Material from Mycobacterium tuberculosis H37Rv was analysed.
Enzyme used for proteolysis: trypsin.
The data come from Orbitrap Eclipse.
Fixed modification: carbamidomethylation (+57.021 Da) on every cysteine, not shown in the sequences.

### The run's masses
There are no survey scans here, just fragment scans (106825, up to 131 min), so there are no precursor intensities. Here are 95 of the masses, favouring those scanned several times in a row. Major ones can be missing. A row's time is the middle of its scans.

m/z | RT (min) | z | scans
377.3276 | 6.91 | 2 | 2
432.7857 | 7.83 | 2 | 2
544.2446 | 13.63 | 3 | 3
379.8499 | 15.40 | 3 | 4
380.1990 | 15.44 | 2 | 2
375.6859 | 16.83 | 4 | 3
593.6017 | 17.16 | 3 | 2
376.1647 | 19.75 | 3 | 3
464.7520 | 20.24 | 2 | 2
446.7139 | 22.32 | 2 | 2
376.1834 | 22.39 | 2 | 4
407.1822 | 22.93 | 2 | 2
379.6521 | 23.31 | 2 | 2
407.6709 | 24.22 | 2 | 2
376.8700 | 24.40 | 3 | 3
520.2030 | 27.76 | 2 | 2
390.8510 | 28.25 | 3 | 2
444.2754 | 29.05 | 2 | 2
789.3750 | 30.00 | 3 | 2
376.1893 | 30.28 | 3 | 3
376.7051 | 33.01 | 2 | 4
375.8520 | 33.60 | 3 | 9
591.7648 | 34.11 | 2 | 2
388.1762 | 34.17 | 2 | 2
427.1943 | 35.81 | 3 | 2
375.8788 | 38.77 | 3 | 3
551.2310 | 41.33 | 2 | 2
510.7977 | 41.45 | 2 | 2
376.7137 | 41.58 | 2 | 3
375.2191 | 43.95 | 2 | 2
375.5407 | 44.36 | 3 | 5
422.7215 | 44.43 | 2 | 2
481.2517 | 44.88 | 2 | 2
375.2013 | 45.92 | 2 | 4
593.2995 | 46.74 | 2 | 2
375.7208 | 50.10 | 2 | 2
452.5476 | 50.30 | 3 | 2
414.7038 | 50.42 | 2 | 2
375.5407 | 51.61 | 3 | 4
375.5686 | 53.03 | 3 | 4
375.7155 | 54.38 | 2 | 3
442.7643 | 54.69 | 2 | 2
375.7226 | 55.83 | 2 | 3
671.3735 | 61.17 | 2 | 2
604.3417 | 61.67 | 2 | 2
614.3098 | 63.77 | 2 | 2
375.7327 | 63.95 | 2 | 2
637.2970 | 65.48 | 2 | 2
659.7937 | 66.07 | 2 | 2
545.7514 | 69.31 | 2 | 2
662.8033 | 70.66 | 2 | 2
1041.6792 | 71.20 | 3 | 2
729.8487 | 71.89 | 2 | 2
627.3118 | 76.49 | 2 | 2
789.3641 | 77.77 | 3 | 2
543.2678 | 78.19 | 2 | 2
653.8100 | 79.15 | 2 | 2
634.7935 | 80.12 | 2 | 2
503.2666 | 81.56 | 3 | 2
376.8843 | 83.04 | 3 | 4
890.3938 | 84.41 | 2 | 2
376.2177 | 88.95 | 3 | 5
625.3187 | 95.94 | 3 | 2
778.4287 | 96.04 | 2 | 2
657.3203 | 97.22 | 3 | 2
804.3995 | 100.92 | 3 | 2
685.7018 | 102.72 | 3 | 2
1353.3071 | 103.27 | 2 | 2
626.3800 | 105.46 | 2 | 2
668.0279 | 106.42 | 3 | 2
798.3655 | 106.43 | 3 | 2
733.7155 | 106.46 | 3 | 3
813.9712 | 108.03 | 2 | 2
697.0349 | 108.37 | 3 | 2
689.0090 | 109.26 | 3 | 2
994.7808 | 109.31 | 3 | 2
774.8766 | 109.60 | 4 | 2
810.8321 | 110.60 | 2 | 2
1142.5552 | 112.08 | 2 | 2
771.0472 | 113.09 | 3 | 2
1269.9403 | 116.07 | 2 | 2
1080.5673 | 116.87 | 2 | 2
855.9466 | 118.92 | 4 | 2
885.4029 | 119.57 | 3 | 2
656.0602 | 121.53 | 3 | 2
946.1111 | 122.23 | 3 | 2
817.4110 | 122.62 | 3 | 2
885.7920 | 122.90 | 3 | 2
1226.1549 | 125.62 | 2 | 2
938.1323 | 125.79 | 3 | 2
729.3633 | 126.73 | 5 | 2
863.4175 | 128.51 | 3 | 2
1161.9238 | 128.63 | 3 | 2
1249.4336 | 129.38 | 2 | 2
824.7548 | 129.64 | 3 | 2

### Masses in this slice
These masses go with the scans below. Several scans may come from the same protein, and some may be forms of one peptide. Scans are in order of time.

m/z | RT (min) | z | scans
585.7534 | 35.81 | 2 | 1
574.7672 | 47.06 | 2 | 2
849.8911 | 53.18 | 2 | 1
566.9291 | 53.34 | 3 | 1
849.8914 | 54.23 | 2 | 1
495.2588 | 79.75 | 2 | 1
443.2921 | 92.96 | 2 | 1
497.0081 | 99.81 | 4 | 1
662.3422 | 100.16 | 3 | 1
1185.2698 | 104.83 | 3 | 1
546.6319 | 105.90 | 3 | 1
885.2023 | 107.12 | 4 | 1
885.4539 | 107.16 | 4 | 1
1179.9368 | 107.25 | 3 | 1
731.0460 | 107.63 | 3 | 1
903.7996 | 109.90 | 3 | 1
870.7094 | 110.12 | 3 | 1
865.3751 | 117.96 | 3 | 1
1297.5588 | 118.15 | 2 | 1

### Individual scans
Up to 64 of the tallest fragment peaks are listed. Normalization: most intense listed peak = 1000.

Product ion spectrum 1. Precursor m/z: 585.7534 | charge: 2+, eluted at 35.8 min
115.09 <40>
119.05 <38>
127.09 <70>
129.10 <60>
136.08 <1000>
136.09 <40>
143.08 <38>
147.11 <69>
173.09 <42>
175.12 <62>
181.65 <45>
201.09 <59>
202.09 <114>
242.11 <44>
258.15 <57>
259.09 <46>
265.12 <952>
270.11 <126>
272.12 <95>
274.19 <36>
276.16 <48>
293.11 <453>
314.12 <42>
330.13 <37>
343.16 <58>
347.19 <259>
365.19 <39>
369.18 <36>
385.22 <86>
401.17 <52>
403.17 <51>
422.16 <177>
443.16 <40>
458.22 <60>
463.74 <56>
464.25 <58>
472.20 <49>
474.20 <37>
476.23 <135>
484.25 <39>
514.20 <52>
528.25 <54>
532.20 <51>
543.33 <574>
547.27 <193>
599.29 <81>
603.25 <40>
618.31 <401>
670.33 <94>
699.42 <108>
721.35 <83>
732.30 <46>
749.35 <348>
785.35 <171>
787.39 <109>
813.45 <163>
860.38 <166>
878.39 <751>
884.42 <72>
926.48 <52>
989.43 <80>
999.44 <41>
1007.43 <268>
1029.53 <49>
Rank 1: YEEMAAEAEK
Conf.: 99%
Not ruled out: n/a
From: Energy-dependent translational throttle protein EttA (ettA, P9WQK3)
Identified fragments:
129.10	y1-H2O
136.08	Y immonium
147.11	y1
173.09	internal AE-CO
201.09	internal AE
258.15	y2-H2O
259.09	internal EE
265.12	a2
272.12	internal AAE
276.16	y2
293.11	b2
330.13	internal EAE
343.16	internal AAEA
347.19	y3
401.17	internal AEAE
403.17	internal EMAA
422.16	b3
458.22	y4-H2O
476.23	y4
547.27	y5
618.31	y6
749.35	y7
860.38	y8-H2O
878.39	y8
989.43	y9-H2O
1007.43	y9
Likely also present: AASENGVPVTAR (2+), giving b2 143.08, y1 175.12, y5 543.33, y7 699.42, y8 813.45, y10 1029.53

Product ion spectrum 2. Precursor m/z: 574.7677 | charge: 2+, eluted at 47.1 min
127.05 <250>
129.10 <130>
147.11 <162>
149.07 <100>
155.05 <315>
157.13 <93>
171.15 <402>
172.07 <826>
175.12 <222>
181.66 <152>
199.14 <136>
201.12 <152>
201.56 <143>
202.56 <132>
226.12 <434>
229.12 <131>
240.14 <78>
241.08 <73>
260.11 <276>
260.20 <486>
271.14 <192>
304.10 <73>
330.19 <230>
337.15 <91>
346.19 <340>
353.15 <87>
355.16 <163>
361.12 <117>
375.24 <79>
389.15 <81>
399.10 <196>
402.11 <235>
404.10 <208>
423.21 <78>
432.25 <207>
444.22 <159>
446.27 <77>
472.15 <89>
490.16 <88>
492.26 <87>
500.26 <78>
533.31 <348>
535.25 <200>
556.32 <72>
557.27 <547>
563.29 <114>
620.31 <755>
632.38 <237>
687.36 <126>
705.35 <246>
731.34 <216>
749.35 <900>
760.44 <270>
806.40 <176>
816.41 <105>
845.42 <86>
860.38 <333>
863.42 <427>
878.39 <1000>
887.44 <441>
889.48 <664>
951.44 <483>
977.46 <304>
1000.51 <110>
Rank 1: GNVEEGMGDIK
Conf.: 99%
Not ruled out: n/a
From: Energy-dependent translational throttle protein EttA (ettA, P9WQK3)
Identified fragments:
129.10	y1-H2O
147.11	y1
155.05	b2-NH3
172.07	b2
260.20	y2
271.14	b3
304.10	internal MGD
361.12	internal GMGD
432.25	y4
563.29	y5
620.31	y6
731.34	y7-H2O
749.35	y7
860.38	y8-H2O
878.39	y8
977.46	y9
Likely also present: MQEQVSASLR (2+), giving y1 175.12, b2 260.11, y3 375.24, b3 389.15, y4 446.27, y5 533.31, y6 632.38, y7 760.44, y8 889.48

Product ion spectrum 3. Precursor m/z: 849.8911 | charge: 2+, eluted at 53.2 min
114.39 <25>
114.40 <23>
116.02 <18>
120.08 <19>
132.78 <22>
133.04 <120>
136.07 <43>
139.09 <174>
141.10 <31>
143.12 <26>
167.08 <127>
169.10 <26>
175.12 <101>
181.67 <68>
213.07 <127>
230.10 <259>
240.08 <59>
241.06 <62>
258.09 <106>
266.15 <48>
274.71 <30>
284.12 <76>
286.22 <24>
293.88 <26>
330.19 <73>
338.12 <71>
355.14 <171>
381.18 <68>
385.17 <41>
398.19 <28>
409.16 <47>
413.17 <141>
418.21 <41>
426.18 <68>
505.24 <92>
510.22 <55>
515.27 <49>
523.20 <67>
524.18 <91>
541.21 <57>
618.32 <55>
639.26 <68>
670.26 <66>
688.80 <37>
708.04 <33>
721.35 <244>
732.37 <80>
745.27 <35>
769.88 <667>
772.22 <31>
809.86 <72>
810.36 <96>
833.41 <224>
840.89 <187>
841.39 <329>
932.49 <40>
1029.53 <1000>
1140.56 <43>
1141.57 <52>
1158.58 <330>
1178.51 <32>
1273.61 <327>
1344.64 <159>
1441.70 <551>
Rank 1: CPPADEPVTNLSGGER
Conf.: 99%
Not ruled out: n/a
From: Energy-dependent translational throttle protein EttA (ettA, P9WQK3)
Identified fragments:
133.04	a1
141.10	internal PA-CO
169.10	internal PA
175.12	y1
230.10	a2
240.08	b2-H2O
258.09	b2
266.15	internal PPA
284.12	internal PAD
355.14	b3
381.18	internal PPAD
413.17	internal PADE
418.21	y4
426.18	b4
505.24	y5
510.22	internal PPADE
515.27	y10++
523.20	b5-H2O
541.21	b5
618.32	y6
670.26	b6
721.35	y14++
732.37	y7
769.88	y15++
833.41	y8
840.89	precursor-H2O++
841.39	precursor-NH3++
932.49	y9
1029.53	y10
1140.56	y11-H2O
1141.57	y11-NH3
1158.58	y11
1273.61	y12
1344.64	y13
1441.70	y14

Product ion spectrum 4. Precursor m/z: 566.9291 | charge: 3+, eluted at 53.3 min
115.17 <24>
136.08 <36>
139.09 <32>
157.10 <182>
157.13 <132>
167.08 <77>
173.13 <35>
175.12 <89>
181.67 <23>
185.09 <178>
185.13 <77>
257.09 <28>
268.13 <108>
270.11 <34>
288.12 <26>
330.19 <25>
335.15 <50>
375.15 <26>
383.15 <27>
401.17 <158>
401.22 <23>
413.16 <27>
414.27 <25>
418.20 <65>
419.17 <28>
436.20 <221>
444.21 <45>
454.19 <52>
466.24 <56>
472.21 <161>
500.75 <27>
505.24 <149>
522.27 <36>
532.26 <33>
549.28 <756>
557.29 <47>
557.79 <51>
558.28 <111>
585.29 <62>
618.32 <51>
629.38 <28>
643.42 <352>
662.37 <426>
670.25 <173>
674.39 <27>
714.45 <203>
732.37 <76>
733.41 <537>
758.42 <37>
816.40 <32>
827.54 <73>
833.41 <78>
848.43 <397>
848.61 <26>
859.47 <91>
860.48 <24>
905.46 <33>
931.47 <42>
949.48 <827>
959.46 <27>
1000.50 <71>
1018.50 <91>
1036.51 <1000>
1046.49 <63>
The same neutral mass as scan 3, at another charge and at about the same time. Recurring here: that scan's b6, y1, y4, y5, y6, y7 and y8.
Rank 1: CPPADEPVTNLSGGER
Conf.: 90%
Not ruled out: n/a
From: Energy-dependent translational throttle protein EttA (ettA, P9WQK3)
Identified fragments:
175.12	y1
418.20	y4
505.24	y5
618.32	y6
670.25	b6
732.37	y7
833.41	y8

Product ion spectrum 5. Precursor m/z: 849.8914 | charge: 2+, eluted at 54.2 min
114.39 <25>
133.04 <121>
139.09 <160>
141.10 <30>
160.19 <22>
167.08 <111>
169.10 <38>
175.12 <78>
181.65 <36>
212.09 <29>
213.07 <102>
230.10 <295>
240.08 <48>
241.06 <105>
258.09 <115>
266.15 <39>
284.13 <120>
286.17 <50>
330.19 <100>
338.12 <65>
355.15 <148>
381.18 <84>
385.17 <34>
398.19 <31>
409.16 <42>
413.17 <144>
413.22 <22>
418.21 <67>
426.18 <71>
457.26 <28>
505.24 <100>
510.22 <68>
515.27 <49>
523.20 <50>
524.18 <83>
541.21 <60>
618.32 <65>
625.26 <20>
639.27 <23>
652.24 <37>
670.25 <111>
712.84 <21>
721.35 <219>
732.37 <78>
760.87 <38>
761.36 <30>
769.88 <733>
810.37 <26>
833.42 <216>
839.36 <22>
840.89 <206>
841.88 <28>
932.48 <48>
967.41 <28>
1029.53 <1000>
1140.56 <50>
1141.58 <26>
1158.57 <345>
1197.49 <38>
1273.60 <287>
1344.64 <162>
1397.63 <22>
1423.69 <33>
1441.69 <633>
The same precursor as scan 3. The peaks in common include scan 3's y10, y10++, y11, y12, y13, y14, y14++ and y15++.
Rank 1: CPPADEPVTNLSGGER
Conf.: 99%
Not ruled out: n/a
From: Energy-dependent translational throttle protein EttA (ettA, P9WQK3)
Identified fragments:
133.04	a1
141.10	internal PA-CO
169.10	internal PA
175.12	y1
230.10	a2
240.08	b2-H2O
258.09	b2
266.15	internal PPA
284.13	internal PAD
355.15	b3
381.18	internal PPAD
398.19	a4
413.17	internal PADE
418.21	y4
426.18	b4
505.24	y5
510.22	internal PPADE
515.27	y10++
523.20	b5-H2O
541.21	b5
618.32	y6
652.24	b6-H2O
670.25	b6
712.84	y14-NH3++
721.35	y14++
732.37	y7
760.87	y15-H2O++
761.36	y15-NH3++
769.88	y15++
833.42	y8
840.89	precursor-H2O++
932.48	y9
967.41	b9
1029.53	y10
1140.56	y11-H2O
1158.57	y11
1273.60	y12
1344.64	y13
1423.69	y14-H2O
1441.69	y14

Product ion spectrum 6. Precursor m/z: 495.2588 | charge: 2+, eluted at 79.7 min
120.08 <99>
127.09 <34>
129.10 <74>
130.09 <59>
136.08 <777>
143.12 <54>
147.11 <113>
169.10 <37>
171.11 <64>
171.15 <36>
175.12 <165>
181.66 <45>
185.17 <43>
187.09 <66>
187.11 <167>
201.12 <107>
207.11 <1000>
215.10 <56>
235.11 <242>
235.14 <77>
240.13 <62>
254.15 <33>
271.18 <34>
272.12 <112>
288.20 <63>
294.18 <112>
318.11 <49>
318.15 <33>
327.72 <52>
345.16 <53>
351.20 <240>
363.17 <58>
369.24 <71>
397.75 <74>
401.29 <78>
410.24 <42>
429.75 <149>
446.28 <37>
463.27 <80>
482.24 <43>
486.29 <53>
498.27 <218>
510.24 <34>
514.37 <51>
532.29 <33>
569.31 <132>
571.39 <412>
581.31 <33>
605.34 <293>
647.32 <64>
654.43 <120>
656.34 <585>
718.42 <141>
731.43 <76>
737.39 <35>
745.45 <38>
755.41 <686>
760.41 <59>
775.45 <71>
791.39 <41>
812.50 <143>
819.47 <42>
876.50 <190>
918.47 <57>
Rank 1: AYVSAFGFK
Conf.: 99%
Not ruled out: n/a
From: Energy-dependent translational throttle protein EttA (ettA, P9WQK3)
Identified fragments:
120.08	F immonium
129.10	y1-H2O
130.09	y1-NH3
136.08	Y immonium
147.11	y1
169.10	internal VS-H2O
187.11	internal VS
207.11	a2
235.11	b2
294.18	y2
351.20	y3
363.17	internal SAFG
498.27	y4
569.31	y5
656.34	y6
737.39	y7-H2O
755.41	y7
918.47	y8
Likely also present: LGTM(+15.99)GLILR (2+), giving b2 171.11, y1 175.12, y2 288.20, y3 401.29, y4 514.37, y5 571.39, y6 718.42, y8 876.50

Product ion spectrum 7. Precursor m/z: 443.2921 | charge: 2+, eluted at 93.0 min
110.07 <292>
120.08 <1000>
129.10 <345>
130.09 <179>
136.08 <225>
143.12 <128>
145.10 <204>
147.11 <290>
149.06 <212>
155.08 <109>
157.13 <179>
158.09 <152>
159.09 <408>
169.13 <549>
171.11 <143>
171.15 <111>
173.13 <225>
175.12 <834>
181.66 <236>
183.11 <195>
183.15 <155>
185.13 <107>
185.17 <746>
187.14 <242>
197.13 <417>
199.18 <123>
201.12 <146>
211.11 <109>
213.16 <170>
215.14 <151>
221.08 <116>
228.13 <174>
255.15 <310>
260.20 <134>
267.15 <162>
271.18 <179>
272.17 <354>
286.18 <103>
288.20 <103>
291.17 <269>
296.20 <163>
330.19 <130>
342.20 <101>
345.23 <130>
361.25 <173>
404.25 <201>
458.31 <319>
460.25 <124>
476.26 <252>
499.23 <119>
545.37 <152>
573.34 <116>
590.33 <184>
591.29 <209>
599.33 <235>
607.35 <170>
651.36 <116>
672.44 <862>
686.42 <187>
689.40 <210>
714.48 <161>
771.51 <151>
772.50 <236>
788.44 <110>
Rank 1: LNLALTLK
Conf.: 90%
Not ruled out: n/a
From: Energy-dependent translational throttle protein EttA (ettA, P9WQK3)
Identified fragments:
129.10	y1-H2O
130.09	y1-NH3
147.11	y1
211.11	b2-NH3
228.13	b2
260.20	y2
361.25	y3
545.37	y5

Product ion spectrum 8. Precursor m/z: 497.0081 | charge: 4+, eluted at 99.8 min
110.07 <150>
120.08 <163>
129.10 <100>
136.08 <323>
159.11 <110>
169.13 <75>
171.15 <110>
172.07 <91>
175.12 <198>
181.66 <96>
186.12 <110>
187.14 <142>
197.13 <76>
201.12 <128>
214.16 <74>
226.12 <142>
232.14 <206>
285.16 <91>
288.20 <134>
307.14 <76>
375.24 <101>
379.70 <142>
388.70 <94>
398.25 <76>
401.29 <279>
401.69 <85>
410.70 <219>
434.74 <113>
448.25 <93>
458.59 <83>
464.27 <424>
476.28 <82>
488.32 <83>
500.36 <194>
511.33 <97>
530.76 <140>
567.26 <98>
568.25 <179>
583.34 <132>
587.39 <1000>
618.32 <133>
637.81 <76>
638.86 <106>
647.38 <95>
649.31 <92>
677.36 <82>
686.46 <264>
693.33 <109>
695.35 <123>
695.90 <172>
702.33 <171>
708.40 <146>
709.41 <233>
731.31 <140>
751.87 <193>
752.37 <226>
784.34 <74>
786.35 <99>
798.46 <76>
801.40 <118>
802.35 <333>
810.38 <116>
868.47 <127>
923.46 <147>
Rank 1: LGNVVVEVDHLDKGYDGR
Conf.: 99%
Not ruled out: n/a
From: Energy-dependent translational throttle protein EttA (ettA, P9WQK3)
Identified fragments:
110.07	H immonium
136.08	Y immonium
175.12	y1
232.14	y2
285.16	b3
530.76	y9++
567.26	y5
637.81	y11++
693.33	y12-H2O++
695.35	y6
702.33	y12++
751.87	y13++
752.37	y13++ M+1
801.40	y14++
810.38	y7
923.46	y8

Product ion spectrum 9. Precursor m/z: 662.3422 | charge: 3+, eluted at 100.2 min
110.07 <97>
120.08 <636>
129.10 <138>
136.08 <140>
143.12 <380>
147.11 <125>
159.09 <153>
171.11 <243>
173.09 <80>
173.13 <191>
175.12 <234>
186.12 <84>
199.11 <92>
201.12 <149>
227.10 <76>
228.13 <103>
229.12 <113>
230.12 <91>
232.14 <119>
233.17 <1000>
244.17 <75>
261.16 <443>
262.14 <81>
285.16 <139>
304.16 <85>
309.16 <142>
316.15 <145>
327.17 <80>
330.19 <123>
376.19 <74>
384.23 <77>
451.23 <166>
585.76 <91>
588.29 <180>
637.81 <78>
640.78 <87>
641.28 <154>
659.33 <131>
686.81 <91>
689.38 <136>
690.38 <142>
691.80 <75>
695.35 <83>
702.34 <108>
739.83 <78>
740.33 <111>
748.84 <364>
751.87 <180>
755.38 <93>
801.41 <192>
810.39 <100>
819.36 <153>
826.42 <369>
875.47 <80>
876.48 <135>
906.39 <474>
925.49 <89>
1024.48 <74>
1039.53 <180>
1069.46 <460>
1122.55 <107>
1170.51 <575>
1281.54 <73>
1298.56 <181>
Same neutral mass as scan 8, in a different charge state and at about the same time. The peaks in common include that scan's y1, y2, y6, y7, y11++, y12++, y13++ and y14++.
Rank 1: LGNVVVEVDHLDKGYDGR
Conf.: 99%
Not ruled out: n/a
From: Energy-dependent translational throttle protein EttA (ettA, P9WQK3)
Identified fragments:
110.07	H immonium
136.08	Y immonium
143.12	a2
171.11	b2
175.12	y1
232.14	y2
285.16	b3
384.23	b4
637.81	y11++
695.35	y6
702.34	y12++
751.87	y13++
801.41	y14++
810.39	y7
Likely also present: LFLDPTQTYSCAHFER (3+), giving b2 261.16, y2 304.16, y3 451.23, y4 588.29, y5 659.33, y6 819.36, y7 906.39, y8 1069.46, y9 1170.51, y10 1298.56

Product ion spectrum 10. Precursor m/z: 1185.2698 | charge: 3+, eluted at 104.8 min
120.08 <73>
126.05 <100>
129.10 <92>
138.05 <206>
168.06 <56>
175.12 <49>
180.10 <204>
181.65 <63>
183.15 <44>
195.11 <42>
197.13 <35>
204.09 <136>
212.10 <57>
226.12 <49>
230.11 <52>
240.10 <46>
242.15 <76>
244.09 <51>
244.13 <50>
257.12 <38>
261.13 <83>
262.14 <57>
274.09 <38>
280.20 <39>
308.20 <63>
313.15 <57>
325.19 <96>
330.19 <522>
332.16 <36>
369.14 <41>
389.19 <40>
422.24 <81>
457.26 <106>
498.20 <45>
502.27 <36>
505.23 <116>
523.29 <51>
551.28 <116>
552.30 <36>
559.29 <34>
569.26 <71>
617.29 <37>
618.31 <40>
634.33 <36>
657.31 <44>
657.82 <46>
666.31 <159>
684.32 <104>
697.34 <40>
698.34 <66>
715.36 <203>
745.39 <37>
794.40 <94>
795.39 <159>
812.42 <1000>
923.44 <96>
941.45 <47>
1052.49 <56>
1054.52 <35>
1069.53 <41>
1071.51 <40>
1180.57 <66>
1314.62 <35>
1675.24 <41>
Rank 1: IM(+15.99)AGLDKPNNGDAFLATGATVGILQQEPPLNEDK
Conf.: 90%
Not ruled out: n/a
From: Energy-dependent translational throttle protein EttA (ettA, P9WQK3)
Identified fragments:
120.08	F immonium
129.10	y1-H2O
195.11	internal PP
197.13	b2-CH4SO
212.10	internal PN
230.11	internal ATG
242.15	internal LQ
244.09	internal NE
244.13	y2-H2O
261.13	b2
262.14	y2
308.20	internal PPL
325.19	b4-CH4SO
332.16	b3
389.19	b4
422.24	internal PPLN
502.27	b5
505.23	y4
551.28	internal PPLNE
569.26	internal PLNED
617.29	b6
618.31	y5
657.31	b13++
657.82	b13++ M+1
666.31	internal PPLNED
698.34	y6-NH3
715.36	y6
745.39	b7
794.40	y7-H2O
795.39	y7-NH3
812.42	y7
923.44	y8-H2O
941.45	y8
1052.49	y9-NH3
1069.53	y9
1180.57	y10-NH3

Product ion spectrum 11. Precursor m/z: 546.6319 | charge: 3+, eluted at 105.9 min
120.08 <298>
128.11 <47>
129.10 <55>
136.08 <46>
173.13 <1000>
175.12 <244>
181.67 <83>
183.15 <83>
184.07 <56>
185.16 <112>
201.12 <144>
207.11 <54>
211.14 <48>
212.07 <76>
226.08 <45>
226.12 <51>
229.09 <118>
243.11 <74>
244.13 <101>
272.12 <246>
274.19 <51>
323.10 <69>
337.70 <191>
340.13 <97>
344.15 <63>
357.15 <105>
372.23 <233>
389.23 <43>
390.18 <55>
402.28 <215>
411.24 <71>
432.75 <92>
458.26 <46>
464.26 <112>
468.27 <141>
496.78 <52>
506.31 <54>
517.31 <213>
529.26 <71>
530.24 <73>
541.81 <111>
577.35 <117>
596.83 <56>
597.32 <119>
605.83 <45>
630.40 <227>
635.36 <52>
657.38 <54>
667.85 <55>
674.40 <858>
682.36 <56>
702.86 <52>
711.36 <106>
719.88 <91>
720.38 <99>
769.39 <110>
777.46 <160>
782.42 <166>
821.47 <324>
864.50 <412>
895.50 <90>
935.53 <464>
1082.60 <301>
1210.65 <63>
Rank 1: VILDDVTLSFYPGAK
Conf.: 90%
Not ruled out: n/a
From: Energy-dependent translational throttle protein EttA (ettA, P9WQK3)
Identified fragments:
120.08	F immonium
129.10	y1-H2O
136.08	Y immonium
185.16	a2
201.12	y2-NH3
372.23	y4
541.81	y10++
682.36	y6
769.39	y7
1082.60	y10
Likely also present: SLNNQFASFIDKVR (3+), giving y1 175.12, y2 274.19, y3 402.28, y4 517.31, y5 630.40, y6 777.46, y7 864.50, y8 935.53

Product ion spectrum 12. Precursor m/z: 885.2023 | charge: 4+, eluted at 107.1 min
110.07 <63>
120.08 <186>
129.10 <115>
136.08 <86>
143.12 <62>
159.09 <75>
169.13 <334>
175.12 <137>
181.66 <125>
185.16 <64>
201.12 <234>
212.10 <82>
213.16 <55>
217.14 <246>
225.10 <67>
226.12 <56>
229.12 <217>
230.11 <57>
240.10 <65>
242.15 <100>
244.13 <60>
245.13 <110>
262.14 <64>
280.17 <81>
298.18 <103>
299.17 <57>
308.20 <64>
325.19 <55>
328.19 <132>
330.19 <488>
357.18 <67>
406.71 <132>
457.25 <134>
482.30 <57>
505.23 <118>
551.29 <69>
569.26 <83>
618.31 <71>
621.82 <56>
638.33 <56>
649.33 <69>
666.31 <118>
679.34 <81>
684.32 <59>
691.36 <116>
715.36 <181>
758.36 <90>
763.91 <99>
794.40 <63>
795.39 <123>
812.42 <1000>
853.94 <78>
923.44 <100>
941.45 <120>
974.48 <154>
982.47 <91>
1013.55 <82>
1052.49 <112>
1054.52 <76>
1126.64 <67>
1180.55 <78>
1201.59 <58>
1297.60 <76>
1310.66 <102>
Relative to scan 10, the neutral mass is about 16.01 Da lighter. Shared peaks include scan 10's y2, y4, y5, y6, y7 and y8.
Rank 1: IMAGLDKPNNGDAFLATGATVGILQQEPPLNEDK
Conf.: 90%
Not ruled out: n/a
From: Energy-dependent translational throttle protein EttA (ettA, P9WQK3)
Identified fragments:
120.08	F immonium
129.10	y1-H2O
201.12	internal TV
212.10	internal PN
217.14	a2
229.12	internal LD
230.11	internal ATG
242.15	internal LQ
244.13	y2-H2O
245.13	b2
262.14	y2
308.20	internal PPL
325.19	internal PLN
357.18	internal LNE
406.71	y7++
505.23	y4
551.29	internal PPLNE
569.26	internal PLNED
618.31	y5
649.33	b13++
666.31	internal PPLNED
715.36	y6
794.40	y7-H2O
795.39	y7-NH3
812.42	y7
923.44	y8-H2O
941.45	y8
1052.49	y9-NH3
1180.55	y10-NH3
1297.60	b13
1310.66	y11

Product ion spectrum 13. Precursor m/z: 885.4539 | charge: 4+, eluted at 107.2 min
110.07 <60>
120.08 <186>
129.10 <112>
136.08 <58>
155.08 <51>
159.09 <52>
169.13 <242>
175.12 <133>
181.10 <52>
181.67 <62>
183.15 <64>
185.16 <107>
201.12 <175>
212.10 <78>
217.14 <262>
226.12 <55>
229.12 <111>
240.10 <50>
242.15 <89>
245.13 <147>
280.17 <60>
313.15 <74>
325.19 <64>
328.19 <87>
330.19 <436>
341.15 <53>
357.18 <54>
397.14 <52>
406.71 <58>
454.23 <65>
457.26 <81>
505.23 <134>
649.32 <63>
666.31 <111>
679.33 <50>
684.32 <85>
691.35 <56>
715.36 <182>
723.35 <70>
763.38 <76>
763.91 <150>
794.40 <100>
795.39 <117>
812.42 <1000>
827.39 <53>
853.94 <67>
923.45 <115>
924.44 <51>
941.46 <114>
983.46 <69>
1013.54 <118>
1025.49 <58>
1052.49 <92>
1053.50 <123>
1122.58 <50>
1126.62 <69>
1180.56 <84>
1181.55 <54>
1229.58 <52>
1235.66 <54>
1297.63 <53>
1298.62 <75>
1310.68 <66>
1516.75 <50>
Rank 1: IMAGLDKPNNGDAFLATGATVGILQQEPPLNEDK as its M+1 isotope
Conf.: 60%
Not ruled out: other (prob. 40%)
From: Energy-dependent translational throttle protein EttA (ettA, P9WQK3), if the peptide is right
Identified fragments:
120.08	F immonium
129.10	y1-H2O
201.12	internal TV
212.10	internal PN
217.14	a2
229.12	internal LD
242.15	internal LQ
245.13	b2
325.19	internal PLN
357.18	internal LNE
406.71	y7++
454.23	internal PLNE
505.23	y4
649.32	b13++
666.31	internal PPLNED
715.36	y6
794.40	y7-H2O
795.39	y7-NH3
812.42	y7
923.45	b9-NH3
924.44	y8-NH3
941.46	y8
1052.49	y9-NH3
1053.50	y9-NH3 M+1
1180.56	y10-NH3
1297.63	b13
1310.68	y11

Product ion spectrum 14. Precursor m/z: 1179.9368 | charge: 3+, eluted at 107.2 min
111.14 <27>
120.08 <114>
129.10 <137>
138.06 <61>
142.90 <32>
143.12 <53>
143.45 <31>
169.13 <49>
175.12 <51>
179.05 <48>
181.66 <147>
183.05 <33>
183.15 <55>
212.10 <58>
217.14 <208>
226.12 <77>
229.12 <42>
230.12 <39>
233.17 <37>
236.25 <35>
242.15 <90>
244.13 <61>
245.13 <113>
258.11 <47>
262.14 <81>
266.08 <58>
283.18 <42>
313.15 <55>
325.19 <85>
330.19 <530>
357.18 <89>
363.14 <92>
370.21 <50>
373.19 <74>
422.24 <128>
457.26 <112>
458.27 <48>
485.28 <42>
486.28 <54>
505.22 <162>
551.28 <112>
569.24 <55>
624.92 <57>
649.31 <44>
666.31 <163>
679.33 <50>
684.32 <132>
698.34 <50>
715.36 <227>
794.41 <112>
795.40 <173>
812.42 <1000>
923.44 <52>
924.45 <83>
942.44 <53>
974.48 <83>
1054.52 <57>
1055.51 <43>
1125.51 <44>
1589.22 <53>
The same neutral mass as scan 12, at another charge and at about the same time. Shared peaks include scan 12's b2, b13++, y2, y4, y6 and y7.
Rank 1: IMAGLDKPNNGDAFLATGATVGILQQEPPLNEDK
Conf.: 90%
Not ruled out: n/a
From: Energy-dependent translational throttle protein EttA (ettA, P9WQK3)
Identified fragments:
120.08	F immonium
129.10	y1-H2O
212.10	internal PN
217.14	a2
229.12	internal LD
230.12	internal ATG
242.15	internal LQ
244.13	y2-H2O
245.13	b2
258.11	internal QE
262.14	y2
325.19	internal PLN
357.18	internal LNE
370.21	internal LQQ
373.19	b4
422.24	internal PPLN
486.28	b5
505.22	y4
551.28	internal PPLNE
649.31	b13++
666.31	internal PPLNED
698.34	y6-NH3
715.36	y6
794.41	y7-H2O
795.40	y7-NH3
812.42	y7
923.44	y8-H2O
1054.52	b10

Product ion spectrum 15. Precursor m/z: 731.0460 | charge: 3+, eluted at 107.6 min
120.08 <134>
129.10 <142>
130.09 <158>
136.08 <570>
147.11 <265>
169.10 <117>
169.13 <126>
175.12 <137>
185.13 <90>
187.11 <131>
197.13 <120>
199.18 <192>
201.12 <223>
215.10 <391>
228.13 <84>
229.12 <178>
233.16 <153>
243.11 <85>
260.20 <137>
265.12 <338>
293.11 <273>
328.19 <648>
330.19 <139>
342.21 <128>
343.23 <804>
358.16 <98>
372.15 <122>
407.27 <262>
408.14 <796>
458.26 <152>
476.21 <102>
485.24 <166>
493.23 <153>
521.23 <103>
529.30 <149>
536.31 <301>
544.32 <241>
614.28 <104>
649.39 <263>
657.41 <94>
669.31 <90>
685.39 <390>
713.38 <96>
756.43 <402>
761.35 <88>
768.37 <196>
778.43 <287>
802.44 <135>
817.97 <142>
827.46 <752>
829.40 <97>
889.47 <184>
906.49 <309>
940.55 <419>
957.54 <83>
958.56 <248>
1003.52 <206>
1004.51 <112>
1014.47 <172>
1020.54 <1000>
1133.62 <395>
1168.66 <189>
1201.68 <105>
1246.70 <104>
Rank 1: none found
Part of the spectrum fits: VDLLNQEIEFLK (2+), giving y1 147.11, b2 215.10, y2 260.20, b3 328.19, y3 407.27, y4 536.31, y5 649.39, y6 778.43, y7 906.49, y8 1020.54, y9 1133.62, y10 1246.70

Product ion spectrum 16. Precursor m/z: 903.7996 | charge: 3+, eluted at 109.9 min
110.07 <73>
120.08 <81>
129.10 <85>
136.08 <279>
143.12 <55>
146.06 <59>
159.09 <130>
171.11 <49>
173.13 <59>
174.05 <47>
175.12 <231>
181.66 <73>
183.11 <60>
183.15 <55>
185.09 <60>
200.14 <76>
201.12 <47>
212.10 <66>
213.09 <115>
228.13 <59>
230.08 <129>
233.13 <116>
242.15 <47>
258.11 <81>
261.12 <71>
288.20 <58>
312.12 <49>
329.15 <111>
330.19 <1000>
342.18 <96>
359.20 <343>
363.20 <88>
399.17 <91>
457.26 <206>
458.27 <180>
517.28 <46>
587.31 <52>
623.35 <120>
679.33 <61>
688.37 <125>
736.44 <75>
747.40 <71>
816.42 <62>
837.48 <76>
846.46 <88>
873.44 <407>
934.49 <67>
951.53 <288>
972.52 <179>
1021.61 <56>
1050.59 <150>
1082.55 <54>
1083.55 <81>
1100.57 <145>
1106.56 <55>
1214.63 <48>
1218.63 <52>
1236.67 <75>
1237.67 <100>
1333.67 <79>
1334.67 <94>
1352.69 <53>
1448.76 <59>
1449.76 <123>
Rank 1: KTVW(+3.99)EVVSDGLDYIQVGQTEVPSR
Conf.: 80%
Not ruled out: other (prob. 20%)
From: Energy-dependent translational throttle protein EttA (ettA, P9WQK3), if the peptide is right
Identified fragments:
136.08	Y immonium
159.09	W immonium
175.12	y1
342.18	y3-NH3
359.20	y3
458.27	y4
587.31	y5
688.37	y6
747.40	b6
816.42	y7
846.46	b7
873.44	y8
972.52	y9
1082.55	y10-H2O
1083.55	y10-NH3
1100.57	y10
1218.63	b11
1333.67	b12
1334.67	b12 M+1

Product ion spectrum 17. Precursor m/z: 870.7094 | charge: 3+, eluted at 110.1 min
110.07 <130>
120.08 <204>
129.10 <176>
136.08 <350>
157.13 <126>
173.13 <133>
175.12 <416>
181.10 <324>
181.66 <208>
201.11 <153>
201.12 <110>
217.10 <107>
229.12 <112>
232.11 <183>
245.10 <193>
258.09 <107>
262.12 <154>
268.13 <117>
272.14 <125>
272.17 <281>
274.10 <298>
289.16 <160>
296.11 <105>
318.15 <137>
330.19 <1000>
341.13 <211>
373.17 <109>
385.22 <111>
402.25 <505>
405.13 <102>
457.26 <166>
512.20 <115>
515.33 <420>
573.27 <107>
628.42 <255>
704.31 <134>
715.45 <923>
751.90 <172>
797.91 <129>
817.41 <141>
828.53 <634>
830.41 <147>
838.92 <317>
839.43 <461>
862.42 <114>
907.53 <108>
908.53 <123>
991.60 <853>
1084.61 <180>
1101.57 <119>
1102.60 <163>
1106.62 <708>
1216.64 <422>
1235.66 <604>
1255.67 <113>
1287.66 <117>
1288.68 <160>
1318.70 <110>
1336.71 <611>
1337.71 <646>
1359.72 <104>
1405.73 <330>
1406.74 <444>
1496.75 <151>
Rank 1: FNEVAELMATDYTDELM(+15.99)EEMGR
Conf.: 35%
Not ruled out: FNEVAELM(+15.99)ATDYTDELMEEMGR (prob. 10%); FNEVAELMATDYTDELMEEM(+15.99)GR (prob. 10%); other (prob. 45%)
Localization is not certain.
From: Energy-dependent translational throttle protein EttA (ettA, P9WQK3), if the peptide is right
Identified fragments for the first candidate:
120.08	F immonium
136.08	Y immonium
175.12	y1
245.10	b2-NH3
262.12	b2
Likely also present: M(+15.99)PCTEDYLSLILNR (2+), giving y2 289.16, y3 402.25, b3 405.13, y4 515.33, y5 628.42, y6 715.45, y7 828.53, y8 991.60, y9 1106.62, y10 1235.66, y11 1336.71, y12 1496.75

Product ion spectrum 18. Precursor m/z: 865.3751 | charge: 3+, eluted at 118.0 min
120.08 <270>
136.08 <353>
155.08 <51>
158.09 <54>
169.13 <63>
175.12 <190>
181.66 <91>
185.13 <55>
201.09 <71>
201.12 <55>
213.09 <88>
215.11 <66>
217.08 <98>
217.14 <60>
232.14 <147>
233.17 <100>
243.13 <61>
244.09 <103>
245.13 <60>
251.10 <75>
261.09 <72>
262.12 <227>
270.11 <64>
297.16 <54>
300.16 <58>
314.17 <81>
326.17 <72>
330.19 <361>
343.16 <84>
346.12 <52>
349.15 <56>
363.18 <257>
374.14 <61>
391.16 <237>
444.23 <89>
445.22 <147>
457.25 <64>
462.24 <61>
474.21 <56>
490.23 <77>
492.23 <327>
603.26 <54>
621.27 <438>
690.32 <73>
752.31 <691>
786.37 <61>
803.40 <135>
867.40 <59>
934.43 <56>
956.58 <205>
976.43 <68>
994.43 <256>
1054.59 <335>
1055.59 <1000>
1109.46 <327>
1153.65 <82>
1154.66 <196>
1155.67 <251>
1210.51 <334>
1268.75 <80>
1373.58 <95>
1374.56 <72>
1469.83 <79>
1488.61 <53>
Rank 1: FNEVAELMATDYTDELMEEMGR
Conf.: 99%
Not ruled out: n/a
From: Energy-dependent translational throttle protein EttA (ettA, P9WQK3)
Identified fragments:
120.08	F immonium
136.08	Y immonium
158.09	y1-NH3
175.12	y1
201.09	internal AE
215.11	y2-NH3
217.08	internal TD
217.14	internal LM-CO
232.14	y2
243.13	internal EL
244.09	internal NE
245.13	internal LM
261.09	internal ME
262.12	b2
300.16	internal EVA
314.17	internal AEL
343.16	internal NEV
363.18	y3
374.14	b3-NH3
391.16	b3
445.22	internal AELM
462.24	a4
474.21	y4-H2O
490.23	b4
492.23	y4
603.26	y5-H2O
621.27	y5
690.32	b6
752.31	y6
786.37	b7-NH3
803.40	b7
934.43	b8
976.43	y8-H2O
994.43	y8
1109.46	y9
1210.51	y10
1373.58	y11
1488.61	y12

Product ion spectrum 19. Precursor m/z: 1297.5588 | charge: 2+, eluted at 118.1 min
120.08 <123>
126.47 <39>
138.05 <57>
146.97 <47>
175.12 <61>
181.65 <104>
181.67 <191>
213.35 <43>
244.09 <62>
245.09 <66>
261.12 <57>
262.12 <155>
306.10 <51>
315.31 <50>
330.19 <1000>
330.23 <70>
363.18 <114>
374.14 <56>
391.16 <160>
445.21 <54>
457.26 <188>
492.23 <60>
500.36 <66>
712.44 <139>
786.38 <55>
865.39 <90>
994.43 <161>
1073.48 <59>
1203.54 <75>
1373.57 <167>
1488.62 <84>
Same neutral mass as scan 18, in a different charge state and at about the same time. Shared peaks include scan 18's b2, b3, y1, y3, y4, y8 and y11.
Rank 1: FNEVAELMATDYTDELMEEMGR
Conf.: 90%
Not ruled out: n/a
From: Energy-dependent translational throttle protein EttA (ettA, P9WQK3)
Identified fragments:
120.08	F immonium
175.12	y1
245.09	b2-NH3
262.12	b2
363.18	y3
374.14	b3-NH3
391.16	b3
445.21	internal AELM
492.23	y4
786.38	b7-NH3
865.39	y7
994.43	y8
1203.54	b11-H2O
1373.57	y11

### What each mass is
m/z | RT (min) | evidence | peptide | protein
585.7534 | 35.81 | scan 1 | YEEMAAEAEK | ettA
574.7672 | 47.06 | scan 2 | GNVEEGMGDIK | ettA
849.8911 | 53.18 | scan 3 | CPPADEPVTNLSGGER | ettA
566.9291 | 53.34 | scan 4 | CPPADEPVTNLSGGER | ettA
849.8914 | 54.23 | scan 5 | CPPADEPVTNLSGGER | ettA
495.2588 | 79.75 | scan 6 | AYVSAFGFK | ettA
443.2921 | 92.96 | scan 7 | LNLALTLK | ettA
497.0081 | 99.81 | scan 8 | LGNVVVEVDHLDKGYDGR | ettA
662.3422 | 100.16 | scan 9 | LGNVVVEVDHLDKGYDGR | ettA
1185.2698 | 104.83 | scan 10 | IM(+15.99)AGLDKPNNGDAFLATGATVGILQQEPPLNEDK | ettA
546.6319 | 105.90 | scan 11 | VILDDVTLSFYPGAK | ettA
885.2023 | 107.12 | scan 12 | IMAGLDKPNNGDAFLATGATVGILQQEPPLNEDK | ettA
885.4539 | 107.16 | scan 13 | IMAGLDKPNNGDAFLATGATVGILQQEPPLNEDK as its M+1 isotope (uncertain) | ettA, if the peptide is right
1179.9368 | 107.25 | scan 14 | IMAGLDKPNNGDAFLATGATVGILQQEPPLNEDK | ettA
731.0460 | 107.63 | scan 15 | unknown | -
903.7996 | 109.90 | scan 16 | KTVW(+3.99)EVVSDGLDYIQVGQTEVPSR (uncertain) | ettA, if the peptide is right
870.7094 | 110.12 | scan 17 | FNEVAELMATDYTDELM(+15.99)EEMGR (only a guess) | ettA, if the peptide is right
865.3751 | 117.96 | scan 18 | FNEVAELMATDYTDELMEEMGR | ettA
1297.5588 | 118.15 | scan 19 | FNEVAELMATDYTDELMEEMGR | ettA

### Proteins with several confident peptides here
- Scans 1, 2, 3, 4, 5, 6, 7, 8, 9, 10, 11, 12, 14, 18 and 19: 9 peptides of Energy-dependent translational throttle protein EttA (ettA, P9WQK3). These scans cover residues 19-33, 50-83, 87-97, 103-124, 150-165, 291-300, 317-334, 424-432 and 451-458 of its 558 residues. Scans 13, 16 and 17 may belong here too.